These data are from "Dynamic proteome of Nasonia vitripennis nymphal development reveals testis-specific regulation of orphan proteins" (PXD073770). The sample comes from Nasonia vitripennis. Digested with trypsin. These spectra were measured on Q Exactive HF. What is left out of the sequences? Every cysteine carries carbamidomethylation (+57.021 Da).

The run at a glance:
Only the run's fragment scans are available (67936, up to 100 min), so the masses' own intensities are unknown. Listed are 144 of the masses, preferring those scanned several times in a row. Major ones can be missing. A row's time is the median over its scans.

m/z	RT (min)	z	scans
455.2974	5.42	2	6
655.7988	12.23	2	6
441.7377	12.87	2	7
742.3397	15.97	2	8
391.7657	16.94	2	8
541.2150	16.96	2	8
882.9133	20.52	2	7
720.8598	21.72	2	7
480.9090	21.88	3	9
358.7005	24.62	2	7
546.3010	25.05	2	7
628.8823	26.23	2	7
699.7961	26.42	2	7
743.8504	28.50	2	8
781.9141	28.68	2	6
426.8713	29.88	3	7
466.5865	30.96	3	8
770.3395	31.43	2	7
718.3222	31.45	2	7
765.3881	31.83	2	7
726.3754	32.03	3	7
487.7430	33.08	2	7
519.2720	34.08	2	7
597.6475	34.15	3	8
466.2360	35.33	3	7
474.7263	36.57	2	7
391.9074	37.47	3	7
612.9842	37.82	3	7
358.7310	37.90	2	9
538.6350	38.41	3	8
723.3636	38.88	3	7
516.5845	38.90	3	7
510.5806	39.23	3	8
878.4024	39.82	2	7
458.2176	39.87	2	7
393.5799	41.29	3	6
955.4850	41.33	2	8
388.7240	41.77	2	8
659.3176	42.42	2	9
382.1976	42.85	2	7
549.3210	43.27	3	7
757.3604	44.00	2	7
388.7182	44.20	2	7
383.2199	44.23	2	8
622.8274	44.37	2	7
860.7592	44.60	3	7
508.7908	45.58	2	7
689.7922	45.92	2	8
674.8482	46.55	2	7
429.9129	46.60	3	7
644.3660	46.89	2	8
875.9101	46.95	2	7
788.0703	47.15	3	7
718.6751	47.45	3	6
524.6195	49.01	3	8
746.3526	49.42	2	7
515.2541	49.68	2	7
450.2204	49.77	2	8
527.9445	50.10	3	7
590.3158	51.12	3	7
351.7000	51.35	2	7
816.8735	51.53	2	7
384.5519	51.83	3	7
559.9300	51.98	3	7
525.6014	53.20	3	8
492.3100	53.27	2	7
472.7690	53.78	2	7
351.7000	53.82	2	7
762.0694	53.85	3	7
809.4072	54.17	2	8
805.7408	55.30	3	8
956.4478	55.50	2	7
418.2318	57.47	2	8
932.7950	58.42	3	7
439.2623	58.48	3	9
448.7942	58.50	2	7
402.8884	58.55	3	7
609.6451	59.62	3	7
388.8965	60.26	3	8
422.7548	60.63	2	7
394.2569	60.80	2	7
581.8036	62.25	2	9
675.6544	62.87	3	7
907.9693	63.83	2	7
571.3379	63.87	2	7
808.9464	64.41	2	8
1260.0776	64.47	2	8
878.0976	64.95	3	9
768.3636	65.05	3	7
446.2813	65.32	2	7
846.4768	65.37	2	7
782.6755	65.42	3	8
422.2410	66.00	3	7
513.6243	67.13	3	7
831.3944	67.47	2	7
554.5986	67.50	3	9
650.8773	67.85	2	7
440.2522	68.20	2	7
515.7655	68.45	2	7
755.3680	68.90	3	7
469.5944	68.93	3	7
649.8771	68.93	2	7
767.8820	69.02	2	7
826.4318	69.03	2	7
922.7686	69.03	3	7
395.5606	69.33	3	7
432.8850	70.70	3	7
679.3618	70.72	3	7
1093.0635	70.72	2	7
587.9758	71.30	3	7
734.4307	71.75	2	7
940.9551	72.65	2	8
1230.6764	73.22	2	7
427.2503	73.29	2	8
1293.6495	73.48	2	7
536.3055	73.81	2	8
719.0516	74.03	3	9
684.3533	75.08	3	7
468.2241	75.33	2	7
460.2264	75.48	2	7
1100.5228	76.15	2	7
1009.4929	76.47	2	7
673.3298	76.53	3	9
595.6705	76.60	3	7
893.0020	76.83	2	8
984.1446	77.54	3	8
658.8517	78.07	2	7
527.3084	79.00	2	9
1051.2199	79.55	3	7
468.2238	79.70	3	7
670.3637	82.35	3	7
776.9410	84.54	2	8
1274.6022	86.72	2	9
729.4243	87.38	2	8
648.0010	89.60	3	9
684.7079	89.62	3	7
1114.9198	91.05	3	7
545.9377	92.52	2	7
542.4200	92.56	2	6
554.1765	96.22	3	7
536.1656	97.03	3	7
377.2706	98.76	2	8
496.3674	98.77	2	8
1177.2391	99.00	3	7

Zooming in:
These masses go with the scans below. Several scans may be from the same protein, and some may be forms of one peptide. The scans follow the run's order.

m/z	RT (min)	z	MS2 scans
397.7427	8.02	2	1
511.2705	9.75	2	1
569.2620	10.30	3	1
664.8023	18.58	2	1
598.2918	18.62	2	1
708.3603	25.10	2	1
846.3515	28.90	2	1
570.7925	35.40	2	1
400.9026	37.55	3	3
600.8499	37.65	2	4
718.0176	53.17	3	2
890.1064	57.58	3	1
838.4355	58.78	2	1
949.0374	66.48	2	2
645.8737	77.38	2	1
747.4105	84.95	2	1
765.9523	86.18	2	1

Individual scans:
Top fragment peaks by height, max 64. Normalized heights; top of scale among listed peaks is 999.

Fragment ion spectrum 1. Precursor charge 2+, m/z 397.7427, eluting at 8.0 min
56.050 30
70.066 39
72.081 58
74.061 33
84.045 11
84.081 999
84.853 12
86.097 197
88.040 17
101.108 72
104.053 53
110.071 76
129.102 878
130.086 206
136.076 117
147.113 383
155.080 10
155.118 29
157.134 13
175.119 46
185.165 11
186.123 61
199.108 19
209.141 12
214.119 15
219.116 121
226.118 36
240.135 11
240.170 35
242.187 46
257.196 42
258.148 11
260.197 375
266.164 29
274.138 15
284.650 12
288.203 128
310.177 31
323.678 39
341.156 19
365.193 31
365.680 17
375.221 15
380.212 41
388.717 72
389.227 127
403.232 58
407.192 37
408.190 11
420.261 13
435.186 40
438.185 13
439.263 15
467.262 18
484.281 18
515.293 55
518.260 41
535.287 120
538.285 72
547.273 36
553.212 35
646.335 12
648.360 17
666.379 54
Annotated peaks:
| m/z | ion |
|---|---|
| 147.11 | y1 |
| 260.20 | y2 |
| 375.22 | y3 |
| 666.38 | y6 |
| 420.26 | b4 |
| 535.29 | b5 |
| 648.36 | b6 |
| 129.10 | y1-H2O |
| 130.09 | y1-NH3 |
| 242.19 | y2-H2O |
| 403.23 | b4-NH3 |
| 518.26 | b5-NH3 |
| 101.11 | a1 |
| 389.23 | p-NH3(2+) |
| 407.19 | internal PPPD |
| 70.07 | imm P |
| 84.08 | imm K-NH3 |
| 86.10 | imm L/I |
| 88.04 | imm D |
Candidates, best first: {"KPPPDLK": "high"}

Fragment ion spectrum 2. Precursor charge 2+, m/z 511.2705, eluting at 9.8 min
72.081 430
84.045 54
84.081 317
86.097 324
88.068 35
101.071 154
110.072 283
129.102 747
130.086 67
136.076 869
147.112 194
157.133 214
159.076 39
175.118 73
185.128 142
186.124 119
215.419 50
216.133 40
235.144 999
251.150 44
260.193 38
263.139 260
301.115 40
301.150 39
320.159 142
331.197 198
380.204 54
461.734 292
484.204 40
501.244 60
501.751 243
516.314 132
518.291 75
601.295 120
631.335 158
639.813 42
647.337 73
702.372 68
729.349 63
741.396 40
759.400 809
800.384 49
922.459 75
Annotated peaks:
| m/z | ion |
|---|---|
| 147.11 | y1 |
| 331.20 | y3 |
| 516.31 | y5 |
| 631.34 | y6 |
| 702.37 | y7 |
| 759.40 | y8 |
| 380.20 | y8(2+) |
| 922.46 | y9 |
| 461.73 | y9(2+) |
| 263.14 | b2 |
| 320.16 | b3 |
| 129.10 | y1-H2O |
| 130.09 | y1-NH3 |
| 216.13 | y2-H2O |
| 741.40 | y8-H2O |
| 235.14 | a2 |
| 186.12 | internal GK |
| 301.12 | internal GADG |
| 301.15 | internal DGK |
| 72.08 | imm V |
| 84.08 | imm K-NH3 |
| 136.08 | imm Y |
Candidates, best first: {"VYGADGKPSK": "very high"}

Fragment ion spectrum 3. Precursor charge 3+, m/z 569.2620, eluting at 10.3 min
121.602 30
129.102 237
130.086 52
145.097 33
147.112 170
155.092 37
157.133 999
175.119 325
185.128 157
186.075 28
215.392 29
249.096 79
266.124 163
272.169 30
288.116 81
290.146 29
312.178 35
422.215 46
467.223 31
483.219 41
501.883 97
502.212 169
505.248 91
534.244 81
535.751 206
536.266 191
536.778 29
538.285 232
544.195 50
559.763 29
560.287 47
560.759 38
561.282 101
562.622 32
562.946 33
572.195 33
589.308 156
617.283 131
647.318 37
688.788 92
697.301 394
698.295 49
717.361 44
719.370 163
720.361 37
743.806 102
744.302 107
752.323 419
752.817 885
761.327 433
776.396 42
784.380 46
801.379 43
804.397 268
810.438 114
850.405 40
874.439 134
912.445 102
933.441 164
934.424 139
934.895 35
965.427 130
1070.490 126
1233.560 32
Annotated peaks:
| m/z | ion |
|---|---|
| 175.12 | y1 |
| 290.15 | y2 |
| 589.31 | y5 |
| 717.36 | y6 |
| 804.40 | y7 |
| 933.44 | y8 |
| 467.22 | y8(2+) |
| 1070.49 | y9 |
| 535.75 | y9(2+) |
| 1233.56 | y10 |
| 617.28 | y10(2+) |
| 697.30 | y11(2+) |
| 761.33 | y12(2+) |
| 185.13 | b2 |
| 688.79 | y11-NH3(2+) |
| 752.32 | y12-H2O(2+) |
| 752.82 | y12-NH3(2+) |
| 157.13 | a2 |
Candidates, best first: {"AIQCYHESQGNKDR": "very high"}

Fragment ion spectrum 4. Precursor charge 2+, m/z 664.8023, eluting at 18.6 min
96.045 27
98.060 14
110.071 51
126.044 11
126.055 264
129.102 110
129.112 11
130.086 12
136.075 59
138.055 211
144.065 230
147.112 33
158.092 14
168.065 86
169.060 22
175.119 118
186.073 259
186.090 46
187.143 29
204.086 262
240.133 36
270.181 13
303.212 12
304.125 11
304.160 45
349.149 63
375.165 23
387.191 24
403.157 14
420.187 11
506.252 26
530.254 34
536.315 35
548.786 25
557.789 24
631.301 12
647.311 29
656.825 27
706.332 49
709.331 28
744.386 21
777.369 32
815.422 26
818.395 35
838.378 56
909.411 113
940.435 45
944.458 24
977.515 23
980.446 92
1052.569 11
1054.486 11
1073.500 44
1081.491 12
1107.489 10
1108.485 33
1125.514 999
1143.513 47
Annotated peaks:
| m/z | ion |
|---|---|
| 175.12 | y1 |
| 304.16 | y2 |
| 506.25 | y4 |
| 706.33 | y6 |
| 777.37 | y7 |
| 940.44 | y8 |
| 1054.49 | y9 |
| 186.09 | b2 |
| 349.15 | b3 |
| 420.19 | b4 |
| 387.19 | y3-H2O |
| 169.06 | b2-NH3 |
| 403.16 | b4-NH3 |
| 158.09 | a2 |
| 138.06 | HexNAc fragment |
| 144.07 | HexNAc fragment |
| 168.07 | HexNAc-2H2O |
| 186.07 | HexNAc-H2O |
| 204.09 | HexNAc |
| 1125.51 | Y0 |
| 129.11 | imm R |
| 136.08 | imm Y |
Candidates, best first: {"ANYAAETTER plus O-linked sugar of composition HexNAc1 (+203.079 Da), site not determined": "high"}

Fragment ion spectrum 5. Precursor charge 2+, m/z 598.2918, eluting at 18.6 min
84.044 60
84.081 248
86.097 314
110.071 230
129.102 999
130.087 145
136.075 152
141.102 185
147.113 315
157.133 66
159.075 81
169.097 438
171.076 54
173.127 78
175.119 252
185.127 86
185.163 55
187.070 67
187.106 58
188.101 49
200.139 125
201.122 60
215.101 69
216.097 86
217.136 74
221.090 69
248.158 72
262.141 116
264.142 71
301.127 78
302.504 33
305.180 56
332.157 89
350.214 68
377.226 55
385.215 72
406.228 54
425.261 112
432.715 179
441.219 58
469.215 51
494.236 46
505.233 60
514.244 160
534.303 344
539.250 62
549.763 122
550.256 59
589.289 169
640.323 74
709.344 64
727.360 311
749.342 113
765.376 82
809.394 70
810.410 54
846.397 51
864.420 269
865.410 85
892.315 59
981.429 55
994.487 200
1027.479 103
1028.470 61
Annotated peaks:
| m/z | ion |
|---|---|
| 147.11 | y1 |
| 248.16 | y2 |
| 305.18 | y3 |
| 406.23 | y4 |
| 640.32 | y6 |
| 727.36 | y7 |
| 864.42 | y8 |
| 432.72 | y8(2+) |
| 1027.48 | y9 |
| 514.24 | y9(2+) |
| 549.76 | y10(2+) |
| 169.10 | b2 |
| 332.16 | b3 |
| 469.22 | b4 |
| 129.10 | y1-H2O |
| 130.09 | y1-NH3 |
| 709.34 | y7-H2O |
| 846.40 | y8-H2O |
| 505.23 | y9-H2O(2+) |
| 141.10 | a2 |
| 441.22 | a4 |
| 589.29 | p-H2O(2+) |
| 159.08 | internal TG |
| 301.13 | internal YH |
| 84.08 | imm K-NH3 |
| 110.07 | imm H |
| 136.08 | imm Y |
Candidates, best first: {"PAYHSSFTGTK": "very high"}

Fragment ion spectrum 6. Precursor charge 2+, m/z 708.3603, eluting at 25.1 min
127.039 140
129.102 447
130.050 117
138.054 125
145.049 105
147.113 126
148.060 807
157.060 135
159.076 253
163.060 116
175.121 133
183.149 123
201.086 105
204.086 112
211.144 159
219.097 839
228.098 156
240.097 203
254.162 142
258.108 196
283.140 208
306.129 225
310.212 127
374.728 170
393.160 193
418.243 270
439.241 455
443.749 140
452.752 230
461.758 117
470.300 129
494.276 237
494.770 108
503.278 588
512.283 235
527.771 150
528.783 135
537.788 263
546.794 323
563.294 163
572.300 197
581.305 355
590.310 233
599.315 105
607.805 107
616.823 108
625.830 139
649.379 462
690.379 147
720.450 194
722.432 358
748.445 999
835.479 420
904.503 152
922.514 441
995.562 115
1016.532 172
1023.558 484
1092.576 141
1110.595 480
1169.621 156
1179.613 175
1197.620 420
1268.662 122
Annotated peaks:
| m/z | ion |
|---|---|
| 148.06 | y1 |
| 219.10 | y2 |
| 306.13 | y3 |
| 393.16 | y4 |
| 254.16 | b2 |
| 439.24 | b4 |
| 649.38 | b6 |
| 748.45 | b7 |
| 374.73 | b7(2+) |
| 835.48 | b8 |
| 418.24 | b8(2+) |
| 922.51 | b9 |
| 461.76 | b9(2+) |
| 1023.56 | b10 |
| 512.28 | b10(2+) |
| 1110.60 | b11 |
| 1197.62 | b12 |
| 599.32 | b12(2+) |
| 1268.66 | b13 |
| 130.05 | y1-H2O |
| 201.09 | y2-H2O |
| 904.50 | b9-H2O |
| 452.75 | b9-H2O(2+) |
| 503.28 | b10-H2O(2+) |
| 1092.58 | b11-H2O |
| 546.79 | b11-H2O(2+) |
| 1179.61 | b12-H2O |
| 590.31 | b12-H2O(2+) |
| 625.83 | b13-H2O(2+) |
| 720.45 | a7 |
| 995.56 | a10 |
| 1169.62 | a12 |
| 159.08 | internal SA |
| 183.15 | internal PI-CO |
| 211.14 | internal PI |
| 283.14 | internal PGQ |
| 310.21 | internal PIV |
Candidates, best first: {"RPGQPIVSSTSSAE": "very high"}

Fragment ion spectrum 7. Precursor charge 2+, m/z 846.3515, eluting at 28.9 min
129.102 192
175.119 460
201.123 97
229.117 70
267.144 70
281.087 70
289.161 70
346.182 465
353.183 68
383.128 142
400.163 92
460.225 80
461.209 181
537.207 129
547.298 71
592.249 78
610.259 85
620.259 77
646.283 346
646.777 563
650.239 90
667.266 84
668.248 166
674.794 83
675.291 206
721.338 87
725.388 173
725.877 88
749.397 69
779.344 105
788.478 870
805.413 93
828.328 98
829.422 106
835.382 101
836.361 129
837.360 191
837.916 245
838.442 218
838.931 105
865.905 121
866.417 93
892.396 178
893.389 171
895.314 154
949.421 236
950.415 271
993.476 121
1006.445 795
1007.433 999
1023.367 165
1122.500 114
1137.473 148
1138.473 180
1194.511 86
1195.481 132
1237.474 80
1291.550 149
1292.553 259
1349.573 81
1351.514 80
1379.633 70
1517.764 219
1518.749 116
Annotated peaks: nothing assigned
Candidates, best first: no peptide assigned

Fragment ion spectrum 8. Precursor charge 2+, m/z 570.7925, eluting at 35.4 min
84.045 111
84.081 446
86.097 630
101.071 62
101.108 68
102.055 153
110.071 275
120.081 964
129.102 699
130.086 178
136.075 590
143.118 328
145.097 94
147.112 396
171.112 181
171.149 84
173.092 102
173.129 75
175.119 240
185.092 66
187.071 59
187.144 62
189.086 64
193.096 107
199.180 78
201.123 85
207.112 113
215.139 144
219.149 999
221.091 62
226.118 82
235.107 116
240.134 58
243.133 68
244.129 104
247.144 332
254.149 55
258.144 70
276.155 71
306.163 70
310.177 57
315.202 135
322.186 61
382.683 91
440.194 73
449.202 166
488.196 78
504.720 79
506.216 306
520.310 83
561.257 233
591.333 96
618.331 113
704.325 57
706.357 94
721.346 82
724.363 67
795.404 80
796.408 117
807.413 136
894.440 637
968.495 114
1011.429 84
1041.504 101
Annotated peaks:
| m/z | ion |
|---|---|
| 147.11 | y1 |
| 276.16 | y2 |
| 591.33 | y5 |
| 706.36 | y6 |
| 807.41 | y7 |
| 894.44 | y8 |
| 1041.50 | y9 |
| 247.14 | b2 |
| 129.10 | y1-H2O |
| 130.09 | y1-NH3 |
| 258.14 | y2-H2O |
| 219.15 | a2 |
| 187.14 | internal TI-CO |
| 189.09 | internal ST |
| 207.11 | internal FS-CO |
| 215.14 | internal TI |
| 235.11 | internal FS |
| 243.13 | internal IE |
| 84.05 | imm E-H2O |
| 84.08 | imm K-NH3 |
| 86.10 | imm L/I |
| 101.11 | imm K |
| 102.06 | imm E |
| 120.08 | imm F |
Candidates, best first: {"VFSTDTTIEK": "very high"}

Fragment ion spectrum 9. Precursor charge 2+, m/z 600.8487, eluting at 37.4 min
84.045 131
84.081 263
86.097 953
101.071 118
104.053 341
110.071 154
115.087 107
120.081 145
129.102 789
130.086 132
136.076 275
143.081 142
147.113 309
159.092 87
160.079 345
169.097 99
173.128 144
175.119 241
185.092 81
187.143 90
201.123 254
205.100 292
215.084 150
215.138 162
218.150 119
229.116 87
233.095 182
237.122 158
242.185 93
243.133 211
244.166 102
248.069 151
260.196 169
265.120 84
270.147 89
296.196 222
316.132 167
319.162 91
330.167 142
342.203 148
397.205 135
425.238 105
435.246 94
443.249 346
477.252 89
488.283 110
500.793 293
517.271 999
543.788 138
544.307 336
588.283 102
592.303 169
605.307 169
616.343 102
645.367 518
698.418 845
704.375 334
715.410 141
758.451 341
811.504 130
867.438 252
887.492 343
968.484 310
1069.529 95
Annotated peaks:
| m/z | ion |
|---|---|
| 175.12 | y1 |
| 517.27 | y5 |
| 645.37 | y6 |
| 758.45 | y7 |
| 887.49 | y8 |
| 500.79 | y9(2+) |
| 544.31 | y10(2+) |
| 201.12 | b2 |
| 443.25 | b4 |
| 435.25 | y8-H2O(2+) |
| 296.20 | b3-H2O |
| 425.24 | b4-H2O |
| 173.13 | a2 |
| 330.17 | internal SIE |
| 84.05 | imm E-H2O |
| 84.08 | imm K-NH3 |
| 86.10 | imm L/I |
Candidates, best first: {"LSIEIKPSTGR": "very high"}
Apparently also in the isolation window: MTTYVQQMAK [z=2] - y1 147.11, y2 218.15, b2 233.10, y4 477.25, y5 605.31, y6 704.38, y7 867.44, y8 968.48, y9 1069.53

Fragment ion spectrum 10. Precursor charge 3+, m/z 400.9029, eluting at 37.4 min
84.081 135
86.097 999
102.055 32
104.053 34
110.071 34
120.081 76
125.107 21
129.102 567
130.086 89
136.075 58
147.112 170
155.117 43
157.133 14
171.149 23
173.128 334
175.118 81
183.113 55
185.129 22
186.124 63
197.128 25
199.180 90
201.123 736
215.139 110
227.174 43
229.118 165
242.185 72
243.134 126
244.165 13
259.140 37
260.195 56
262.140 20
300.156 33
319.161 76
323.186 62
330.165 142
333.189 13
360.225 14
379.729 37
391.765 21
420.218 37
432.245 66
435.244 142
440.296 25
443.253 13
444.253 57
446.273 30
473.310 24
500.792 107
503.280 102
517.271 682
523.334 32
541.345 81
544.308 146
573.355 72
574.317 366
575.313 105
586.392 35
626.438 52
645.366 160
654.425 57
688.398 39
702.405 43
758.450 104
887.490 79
The same neutral mass as scan 9, in a different charge state and at about the same time. Shared peaks include scan 9's b4, y1, y5, y6, y7, y8, y9(2+) and y10(2+).
Annotated peaks:
| m/z | ion |
|---|---|
| 175.12 | y1 |
| 333.19 | y3 |
| 420.22 | y4 |
| 517.27 | y5 |
| 259.14 | y5(2+) |
| 645.37 | y6 |
| 323.19 | y6(2+) |
| 758.45 | y7 |
| 379.73 | y7(2+) |
| 887.49 | y8 |
| 444.25 | y8(2+) |
| 500.79 | y9(2+) |
| 544.31 | y10(2+) |
| 201.12 | b2 |
| 443.25 | b4 |
| 435.24 | y8-H2O(2+) |
| 183.11 | b2-H2O |
| 173.13 | a2 |
| 215.14 | internal IE-CO |
| 242.19 | internal IK |
| 243.13 | internal IE |
| 330.17 | internal SIE |
| 84.08 | imm K-NH3 |
| 86.10 | imm L/I |
| 102.06 | imm E |
Candidates, best first: {"LSIEIKPSTGR": "very high"}
Apparently also in the isolation window: DLAALGDK [z=2] - y1 147.11, b2 229.12, y2 262.14, b3 300.16, y3 319.16, y4 432.25, y5 503.28, y6 574.32

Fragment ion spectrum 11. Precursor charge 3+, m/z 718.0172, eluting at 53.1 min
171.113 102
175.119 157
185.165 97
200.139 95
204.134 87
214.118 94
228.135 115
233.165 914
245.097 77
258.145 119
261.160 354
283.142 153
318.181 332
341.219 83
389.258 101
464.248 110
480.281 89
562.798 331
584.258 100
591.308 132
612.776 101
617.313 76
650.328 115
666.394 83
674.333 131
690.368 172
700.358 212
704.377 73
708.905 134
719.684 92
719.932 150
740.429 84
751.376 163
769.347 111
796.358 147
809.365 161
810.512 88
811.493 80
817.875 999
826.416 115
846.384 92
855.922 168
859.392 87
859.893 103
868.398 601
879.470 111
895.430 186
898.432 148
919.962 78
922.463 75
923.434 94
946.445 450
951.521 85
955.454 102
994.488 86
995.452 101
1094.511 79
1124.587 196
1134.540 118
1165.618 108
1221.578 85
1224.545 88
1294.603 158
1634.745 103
Annotated peaks:
| m/z | ion |
|---|---|
| 175.12 | y1 |
| 464.25 | y4 |
| 650.33 | y5 |
| 751.38 | y6 |
| 879.47 | y7 |
| 994.49 | y8 |
| 1294.60 | y11 |
| 769.35 | y13(2+) |
| 1634.75 | y14 |
| 817.88 | y14(2+) |
| 868.40 | y15(2+) |
| 946.45 | y17(2+) |
| 261.16 | b2 |
| 318.18 | b3 |
| 895.43 | b16(2+) |
| 809.37 | y14-NH3(2+) |
| 859.39 | y15-H2O(2+) |
| 859.89 | y15-NH3(2+) |
| 898.43 | b9-NH3 |
| 233.17 | a2 |
| 171.11 | internal LG |
| 258.15 | internal GVT |
Candidates, best first: {"FLGVTPNEGNEDKTWTSTR": "very high"}

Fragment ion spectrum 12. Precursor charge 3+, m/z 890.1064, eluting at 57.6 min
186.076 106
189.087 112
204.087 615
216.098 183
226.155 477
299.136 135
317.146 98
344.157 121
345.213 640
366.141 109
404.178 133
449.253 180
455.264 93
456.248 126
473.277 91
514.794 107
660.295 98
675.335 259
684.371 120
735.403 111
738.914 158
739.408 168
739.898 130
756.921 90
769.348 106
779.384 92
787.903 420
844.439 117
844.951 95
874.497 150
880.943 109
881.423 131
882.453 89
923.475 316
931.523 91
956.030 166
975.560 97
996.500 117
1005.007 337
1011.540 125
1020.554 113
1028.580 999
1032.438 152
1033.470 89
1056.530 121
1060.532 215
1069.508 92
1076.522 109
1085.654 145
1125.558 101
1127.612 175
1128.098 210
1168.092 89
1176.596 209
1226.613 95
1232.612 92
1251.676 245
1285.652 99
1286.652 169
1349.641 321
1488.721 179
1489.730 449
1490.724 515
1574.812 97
Annotated peaks: nothing assigned
Candidates, best first: no peptide assigned

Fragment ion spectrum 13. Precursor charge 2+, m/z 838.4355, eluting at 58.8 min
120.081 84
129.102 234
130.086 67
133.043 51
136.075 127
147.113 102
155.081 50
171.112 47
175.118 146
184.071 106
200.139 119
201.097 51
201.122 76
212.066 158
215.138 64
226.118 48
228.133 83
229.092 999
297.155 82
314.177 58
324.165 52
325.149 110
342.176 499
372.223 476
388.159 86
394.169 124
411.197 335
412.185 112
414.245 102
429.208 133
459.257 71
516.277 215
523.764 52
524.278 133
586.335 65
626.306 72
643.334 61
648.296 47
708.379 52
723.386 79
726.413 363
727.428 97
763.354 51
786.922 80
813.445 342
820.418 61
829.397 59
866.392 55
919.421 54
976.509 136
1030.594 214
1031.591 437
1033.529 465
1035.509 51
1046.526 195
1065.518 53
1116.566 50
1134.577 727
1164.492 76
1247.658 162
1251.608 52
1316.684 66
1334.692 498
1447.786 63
Annotated peaks:
| m/z | ion |
|---|---|
| 147.11 | y1 |
| 372.22 | y4 |
| 459.26 | y5 |
| 516.28 | y6 |
| 726.41 | y8 |
| 813.45 | y9 |
| 976.51 | y10 |
| 1033.53 | y11 |
| 1134.58 | y12 |
| 1247.66 | y13 |
| 1334.69 | y14 |
| 1447.79 | y15 |
| 229.09 | b2 |
| 342.18 | b3 |
| 429.21 | b4 |
| 643.33 | b6 |
| 129.10 | y1-H2O |
| 130.09 | y1-NH3 |
| 200.14 | y2-H2O |
| 201.12 | y2-NH3 |
| 1116.57 | y12-H2O |
| 1316.68 | y14-H2O |
| 212.07 | b2-NH3 |
| 324.17 | b3-H2O |
| 325.15 | b3-NH3 |
| 411.20 | b4-H2O |
| 412.19 | b4-NH3 |
| 524.28 | b5-H2O |
| 201.10 | a2 |
| 155.08 | internal PG |
| 171.11 | internal IG |
| 215.14 | internal IT |
| 226.12 | internal PGA |
| 228.13 | internal NI |
| 136.08 | imm Y |
Candidates, best first: {"NNISITGYSPIGSPGAK": "very high"}

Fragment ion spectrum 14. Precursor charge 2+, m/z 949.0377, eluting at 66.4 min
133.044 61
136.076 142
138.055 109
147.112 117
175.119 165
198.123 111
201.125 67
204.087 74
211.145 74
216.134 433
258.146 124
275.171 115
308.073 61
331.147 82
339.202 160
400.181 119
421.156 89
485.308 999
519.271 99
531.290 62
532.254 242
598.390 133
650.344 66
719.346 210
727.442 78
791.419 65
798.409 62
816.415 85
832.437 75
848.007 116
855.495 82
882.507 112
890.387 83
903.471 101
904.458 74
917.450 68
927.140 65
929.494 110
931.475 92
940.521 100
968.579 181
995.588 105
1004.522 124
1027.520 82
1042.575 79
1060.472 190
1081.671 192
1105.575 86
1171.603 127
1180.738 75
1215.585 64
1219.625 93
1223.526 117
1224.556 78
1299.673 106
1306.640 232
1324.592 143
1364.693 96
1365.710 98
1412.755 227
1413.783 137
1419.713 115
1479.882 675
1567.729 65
Annotated peaks:
| m/z | ion |
|---|---|
| 147.11 | y1 |
| 275.17 | y2 |
| 485.31 | y4 |
| 598.39 | y5 |
| 727.44 | y6 |
| 855.50 | y7 |
| 968.58 | y8 |
| 1081.67 | y9 |
| 1180.74 | y10 |
| 1479.88 | y13 |
| 848.01 | y15(2+) |
| 816.42 | b8 |
| 929.49 | b9 |
| 1042.58 | b10 |
| 1299.67 | b12 |
| 650.34 | b12(2+) |
| 1412.76 | b13 |
| 258.15 | y2-NH3 |
| 400.18 | b4-H2O |
| 798.41 | b8-H2O |
| 940.52 | p-NH3(2+) |
| 198.12 | internal SK-H2O |
| 201.13 | internal TV |
| 211.15 | internal IP |
| 216.13 | internal SK |
| 339.20 | internal PLQ |
Candidates, best first: {"SDSKPTTVLLQEIPLQK": "very high"}

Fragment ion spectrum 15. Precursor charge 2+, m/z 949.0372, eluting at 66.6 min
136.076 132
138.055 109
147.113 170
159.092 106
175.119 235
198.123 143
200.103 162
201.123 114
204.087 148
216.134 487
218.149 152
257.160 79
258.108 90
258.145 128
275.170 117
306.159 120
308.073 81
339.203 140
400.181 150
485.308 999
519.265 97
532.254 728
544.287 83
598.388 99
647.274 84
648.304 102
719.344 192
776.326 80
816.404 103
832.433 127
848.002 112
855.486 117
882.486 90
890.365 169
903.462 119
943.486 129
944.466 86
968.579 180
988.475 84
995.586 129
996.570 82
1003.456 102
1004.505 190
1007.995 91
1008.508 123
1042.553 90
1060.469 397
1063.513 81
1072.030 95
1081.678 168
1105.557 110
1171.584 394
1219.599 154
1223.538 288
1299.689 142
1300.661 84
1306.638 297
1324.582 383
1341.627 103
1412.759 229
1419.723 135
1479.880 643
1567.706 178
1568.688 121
Same precursor as scan 14 and at about the same time. The peaks in common include scan 14's y2, y4, y5, y7, y8, y9, y13 and y15(2+).
Annotated peaks:
| m/z | ion |
|---|---|
| 147.11 | y1 |
| 275.17 | y2 |
| 485.31 | y4 |
| 598.39 | y5 |
| 855.49 | y7 |
| 968.58 | y8 |
| 1081.68 | y9 |
| 1479.88 | y13 |
| 848.00 | y15(2+) |
| 816.40 | b8 |
| 1299.69 | b12 |
| 1412.76 | b13 |
| 257.16 | y2-H2O |
| 258.15 | y2-NH3 |
| 400.18 | b4-H2O |
| 339.20 | internal PLQ |
Candidates, best first: {"SDSKPTTVLLQEIPLQK": "very high"}

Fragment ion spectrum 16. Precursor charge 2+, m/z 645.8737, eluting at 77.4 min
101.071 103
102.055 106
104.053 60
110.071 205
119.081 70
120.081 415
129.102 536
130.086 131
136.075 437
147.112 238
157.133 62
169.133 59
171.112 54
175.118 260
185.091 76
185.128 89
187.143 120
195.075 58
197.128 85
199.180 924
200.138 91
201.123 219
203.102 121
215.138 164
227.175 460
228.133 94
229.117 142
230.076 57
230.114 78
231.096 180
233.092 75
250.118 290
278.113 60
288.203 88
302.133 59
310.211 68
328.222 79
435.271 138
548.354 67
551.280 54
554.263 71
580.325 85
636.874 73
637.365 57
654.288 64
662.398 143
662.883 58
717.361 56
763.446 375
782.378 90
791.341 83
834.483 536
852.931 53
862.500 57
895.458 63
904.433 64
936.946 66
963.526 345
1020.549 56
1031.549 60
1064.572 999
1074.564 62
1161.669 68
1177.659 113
Annotated peaks:
| m/z | ion |
|---|---|
| 175.12 | y1 |
| 288.20 | y2 |
| 435.27 | y3 |
| 548.35 | y4 |
| 662.40 | y5 |
| 763.45 | y6 |
| 834.48 | y7 |
| 963.53 | y8 |
| 1064.57 | y9 |
| 1177.66 | y10 |
| 227.18 | b2 |
| 328.22 | b3 |
| 580.33 | y10-H2O(2+) |
| 310.21 | b3-H2O |
| 199.18 | a2 |
| 636.87 | p-H2O(2+) |
| 637.37 | p-NH3(2+) |
| 187.14 | internal LT-CO |
| 197.13 | internal LT-H2O |
| 200.14 | internal NL-CO |
| 203.10 | internal TE-CO |
| 215.14 | internal LT |
| 228.13 | internal NL |
| 231.10 | internal TE |
| 302.13 | internal TEA |
| 102.06 | imm E |
| 120.08 | imm F |
Candidates, best first: {"ILTEATNLFLR": "very high"}

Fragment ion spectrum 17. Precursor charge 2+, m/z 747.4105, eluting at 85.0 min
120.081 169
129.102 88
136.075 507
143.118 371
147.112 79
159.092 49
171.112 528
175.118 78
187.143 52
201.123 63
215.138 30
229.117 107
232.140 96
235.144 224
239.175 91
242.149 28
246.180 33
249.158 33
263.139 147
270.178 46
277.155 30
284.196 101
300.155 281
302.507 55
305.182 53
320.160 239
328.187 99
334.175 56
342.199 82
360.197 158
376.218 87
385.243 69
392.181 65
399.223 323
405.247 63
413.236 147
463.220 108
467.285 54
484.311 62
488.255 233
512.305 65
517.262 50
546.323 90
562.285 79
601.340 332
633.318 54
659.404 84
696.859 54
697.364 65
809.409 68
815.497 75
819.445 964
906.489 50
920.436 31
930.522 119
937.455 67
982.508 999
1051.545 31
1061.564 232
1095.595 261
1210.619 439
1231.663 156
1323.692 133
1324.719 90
Annotated peaks:
| m/z | ion |
|---|---|
| 175.12 | y1 |
| 232.14 | y2 |
| 360.20 | y3 |
| 488.26 | y4 |
| 601.34 | y5 |
| 819.45 | y7 |
| 982.51 | y8 |
| 1095.60 | y9 |
| 1210.62 | y10 |
| 1323.69 | y11 |
| 171.11 | b2 |
| 284.20 | b3 |
| 399.22 | b4 |
| 512.31 | b5 |
| 143.12 | a2 |
| 484.31 | a5 |
| 201.12 | internal LD-CO |
| 229.12 | internal LD |
| 242.15 | internal LQ |
| 249.16 | internal LY-CO |
| 277.16 | internal LY |
| 300.16 | internal ALD |
| 342.20 | internal LDL |
| 392.18 | internal DLY |
| 413.24 | internal ALDL |
| 463.22 | internal DLYA |
| 120.08 | imm F |
| 136.08 | imm Y |
Candidates, best first: {"VALDLYAFLQQGR": "very high"}

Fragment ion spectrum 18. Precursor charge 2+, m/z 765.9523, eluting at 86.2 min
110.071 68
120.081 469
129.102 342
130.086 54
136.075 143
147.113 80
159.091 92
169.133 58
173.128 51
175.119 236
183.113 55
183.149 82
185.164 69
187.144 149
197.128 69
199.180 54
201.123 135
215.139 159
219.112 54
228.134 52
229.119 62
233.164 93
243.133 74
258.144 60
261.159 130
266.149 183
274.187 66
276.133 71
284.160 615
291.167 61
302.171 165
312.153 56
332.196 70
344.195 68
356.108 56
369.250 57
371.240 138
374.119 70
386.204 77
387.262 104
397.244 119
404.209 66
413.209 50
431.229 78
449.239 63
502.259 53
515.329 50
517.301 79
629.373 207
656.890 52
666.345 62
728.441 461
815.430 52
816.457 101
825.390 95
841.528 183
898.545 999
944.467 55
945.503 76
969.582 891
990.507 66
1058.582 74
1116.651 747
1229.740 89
Annotated peaks:
| m/z | ion |
|---|---|
| 175.12 | y1 |
| 274.19 | y2 |
| 515.33 | y4 |
| 629.37 | y5 |
| 728.44 | y6 |
| 841.53 | y7 |
| 898.55 | y8 |
| 969.58 | y9 |
| 1116.65 | y10 |
| 1229.74 | y11 |
| 201.12 | b2 |
| 302.17 | b3 |
| 656.89 | y12-H2O(2+) |
| 183.11 | b2-H2O |
| 284.16 | b3-H2O |
| 397.24 | b4-H2O |
| 173.13 | a2 |
| 187.14 | internal TL-CO |
| 197.13 | internal TL-H2O |
| 215.14 | internal TL |
| 219.11 | internal FA |
| 233.16 | internal LF-CO |
| 261.16 | internal LF |
| 276.13 | internal FAG |
| 332.20 | internal LFA |
| 449.24 | internal STLF |
| 120.08 | imm F |
Candidates, best first: {"LSTLFAGIVNQIVR": "very high"}

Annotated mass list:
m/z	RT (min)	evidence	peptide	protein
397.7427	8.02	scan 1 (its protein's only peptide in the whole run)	KPPPDLK	Fe2OG dioxygenase domain-containing protein (A0A7M7QDH3) (rests on one peptide)
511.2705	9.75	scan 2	VYGADGKPSK	Actin-related protein 2/3 complex subunit 3 (A0A7M7GDC8)
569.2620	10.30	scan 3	AIQCYHESQGNKDR	Glycine cleavage system P protein (A0A7M7QBA4)
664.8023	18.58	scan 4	ANYAAETTER, carrying O-linked sugar of composition HexNAc1 (+203.079 Da) at an undetermined site	Mucin-5AC (A0A7M7G106)
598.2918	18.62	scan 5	PAYHSSFTGTK	Actin-related protein 2/3 complex subunit 3 (A0A7M7GDC8)
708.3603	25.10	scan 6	RPGQPIVSSTSSAE	Mucin-5AC (A0A7M7G106)
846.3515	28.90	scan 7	unknown	-
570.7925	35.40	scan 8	VFSTDTTIEK	Glycine cleavage system P protein (A0A7M7QBA4)
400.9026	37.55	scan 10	LSIEIKPSTGR	Mucin-5AC (A0A7M7G106)
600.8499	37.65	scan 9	LSIEIKPSTGR	Mucin-5AC (A0A7M7G106)
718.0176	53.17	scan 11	FLGVTPNEGNEDKTWTSTR	Mucin-5AC (A0A7M7G106)
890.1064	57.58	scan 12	unknown	-
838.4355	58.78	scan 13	NNISITGYSPIGSPGAK	NADP-dependent oxidoreductase domain-containing protein (A0A7M7J2H6)
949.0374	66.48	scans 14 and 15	SDSKPTTVLLQEIPLQK	Mucin-5AC (A0A7M7G106)
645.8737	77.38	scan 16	ILTEATNLFLR	Uncharacterized protein (A0A7M6UNH4)
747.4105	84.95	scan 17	VALDLYAFLQQGR	Mucin-5AC (A0A7M7G106)
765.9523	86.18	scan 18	LSTLFAGIVNQIVR	Uncharacterized protein (A0A7M6UNH4)

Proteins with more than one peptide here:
- Scans 2 and 5: 2 peptides of Actin-related protein 2/3 complex subunit 3 (100115213, A0A7M7GDC8). These scans cover residues 2-12 and 149-158 of its 178 residues.
- Scans 3 and 8: 2 peptides of Glycine cleavage system P protein (A0A7M7QBA4). These scans cover residues 471-480 and 612-625 of its 996 residues.
- Scans 4, 6, 9, 10, 11, 14, 15 and 17: 6 peptides of Mucin-5AC (A0A7M7G106). These scans cover residues 324-333, 381-399, 499-511, 669-685, 691-701 and 993-1006 of its 1006 residues.
- Scans 16 and 18: 2 peptides of Uncharacterized protein (A0A7M6UNH4). These scans cover residues 197-207 and 225-238 of its 248 residues.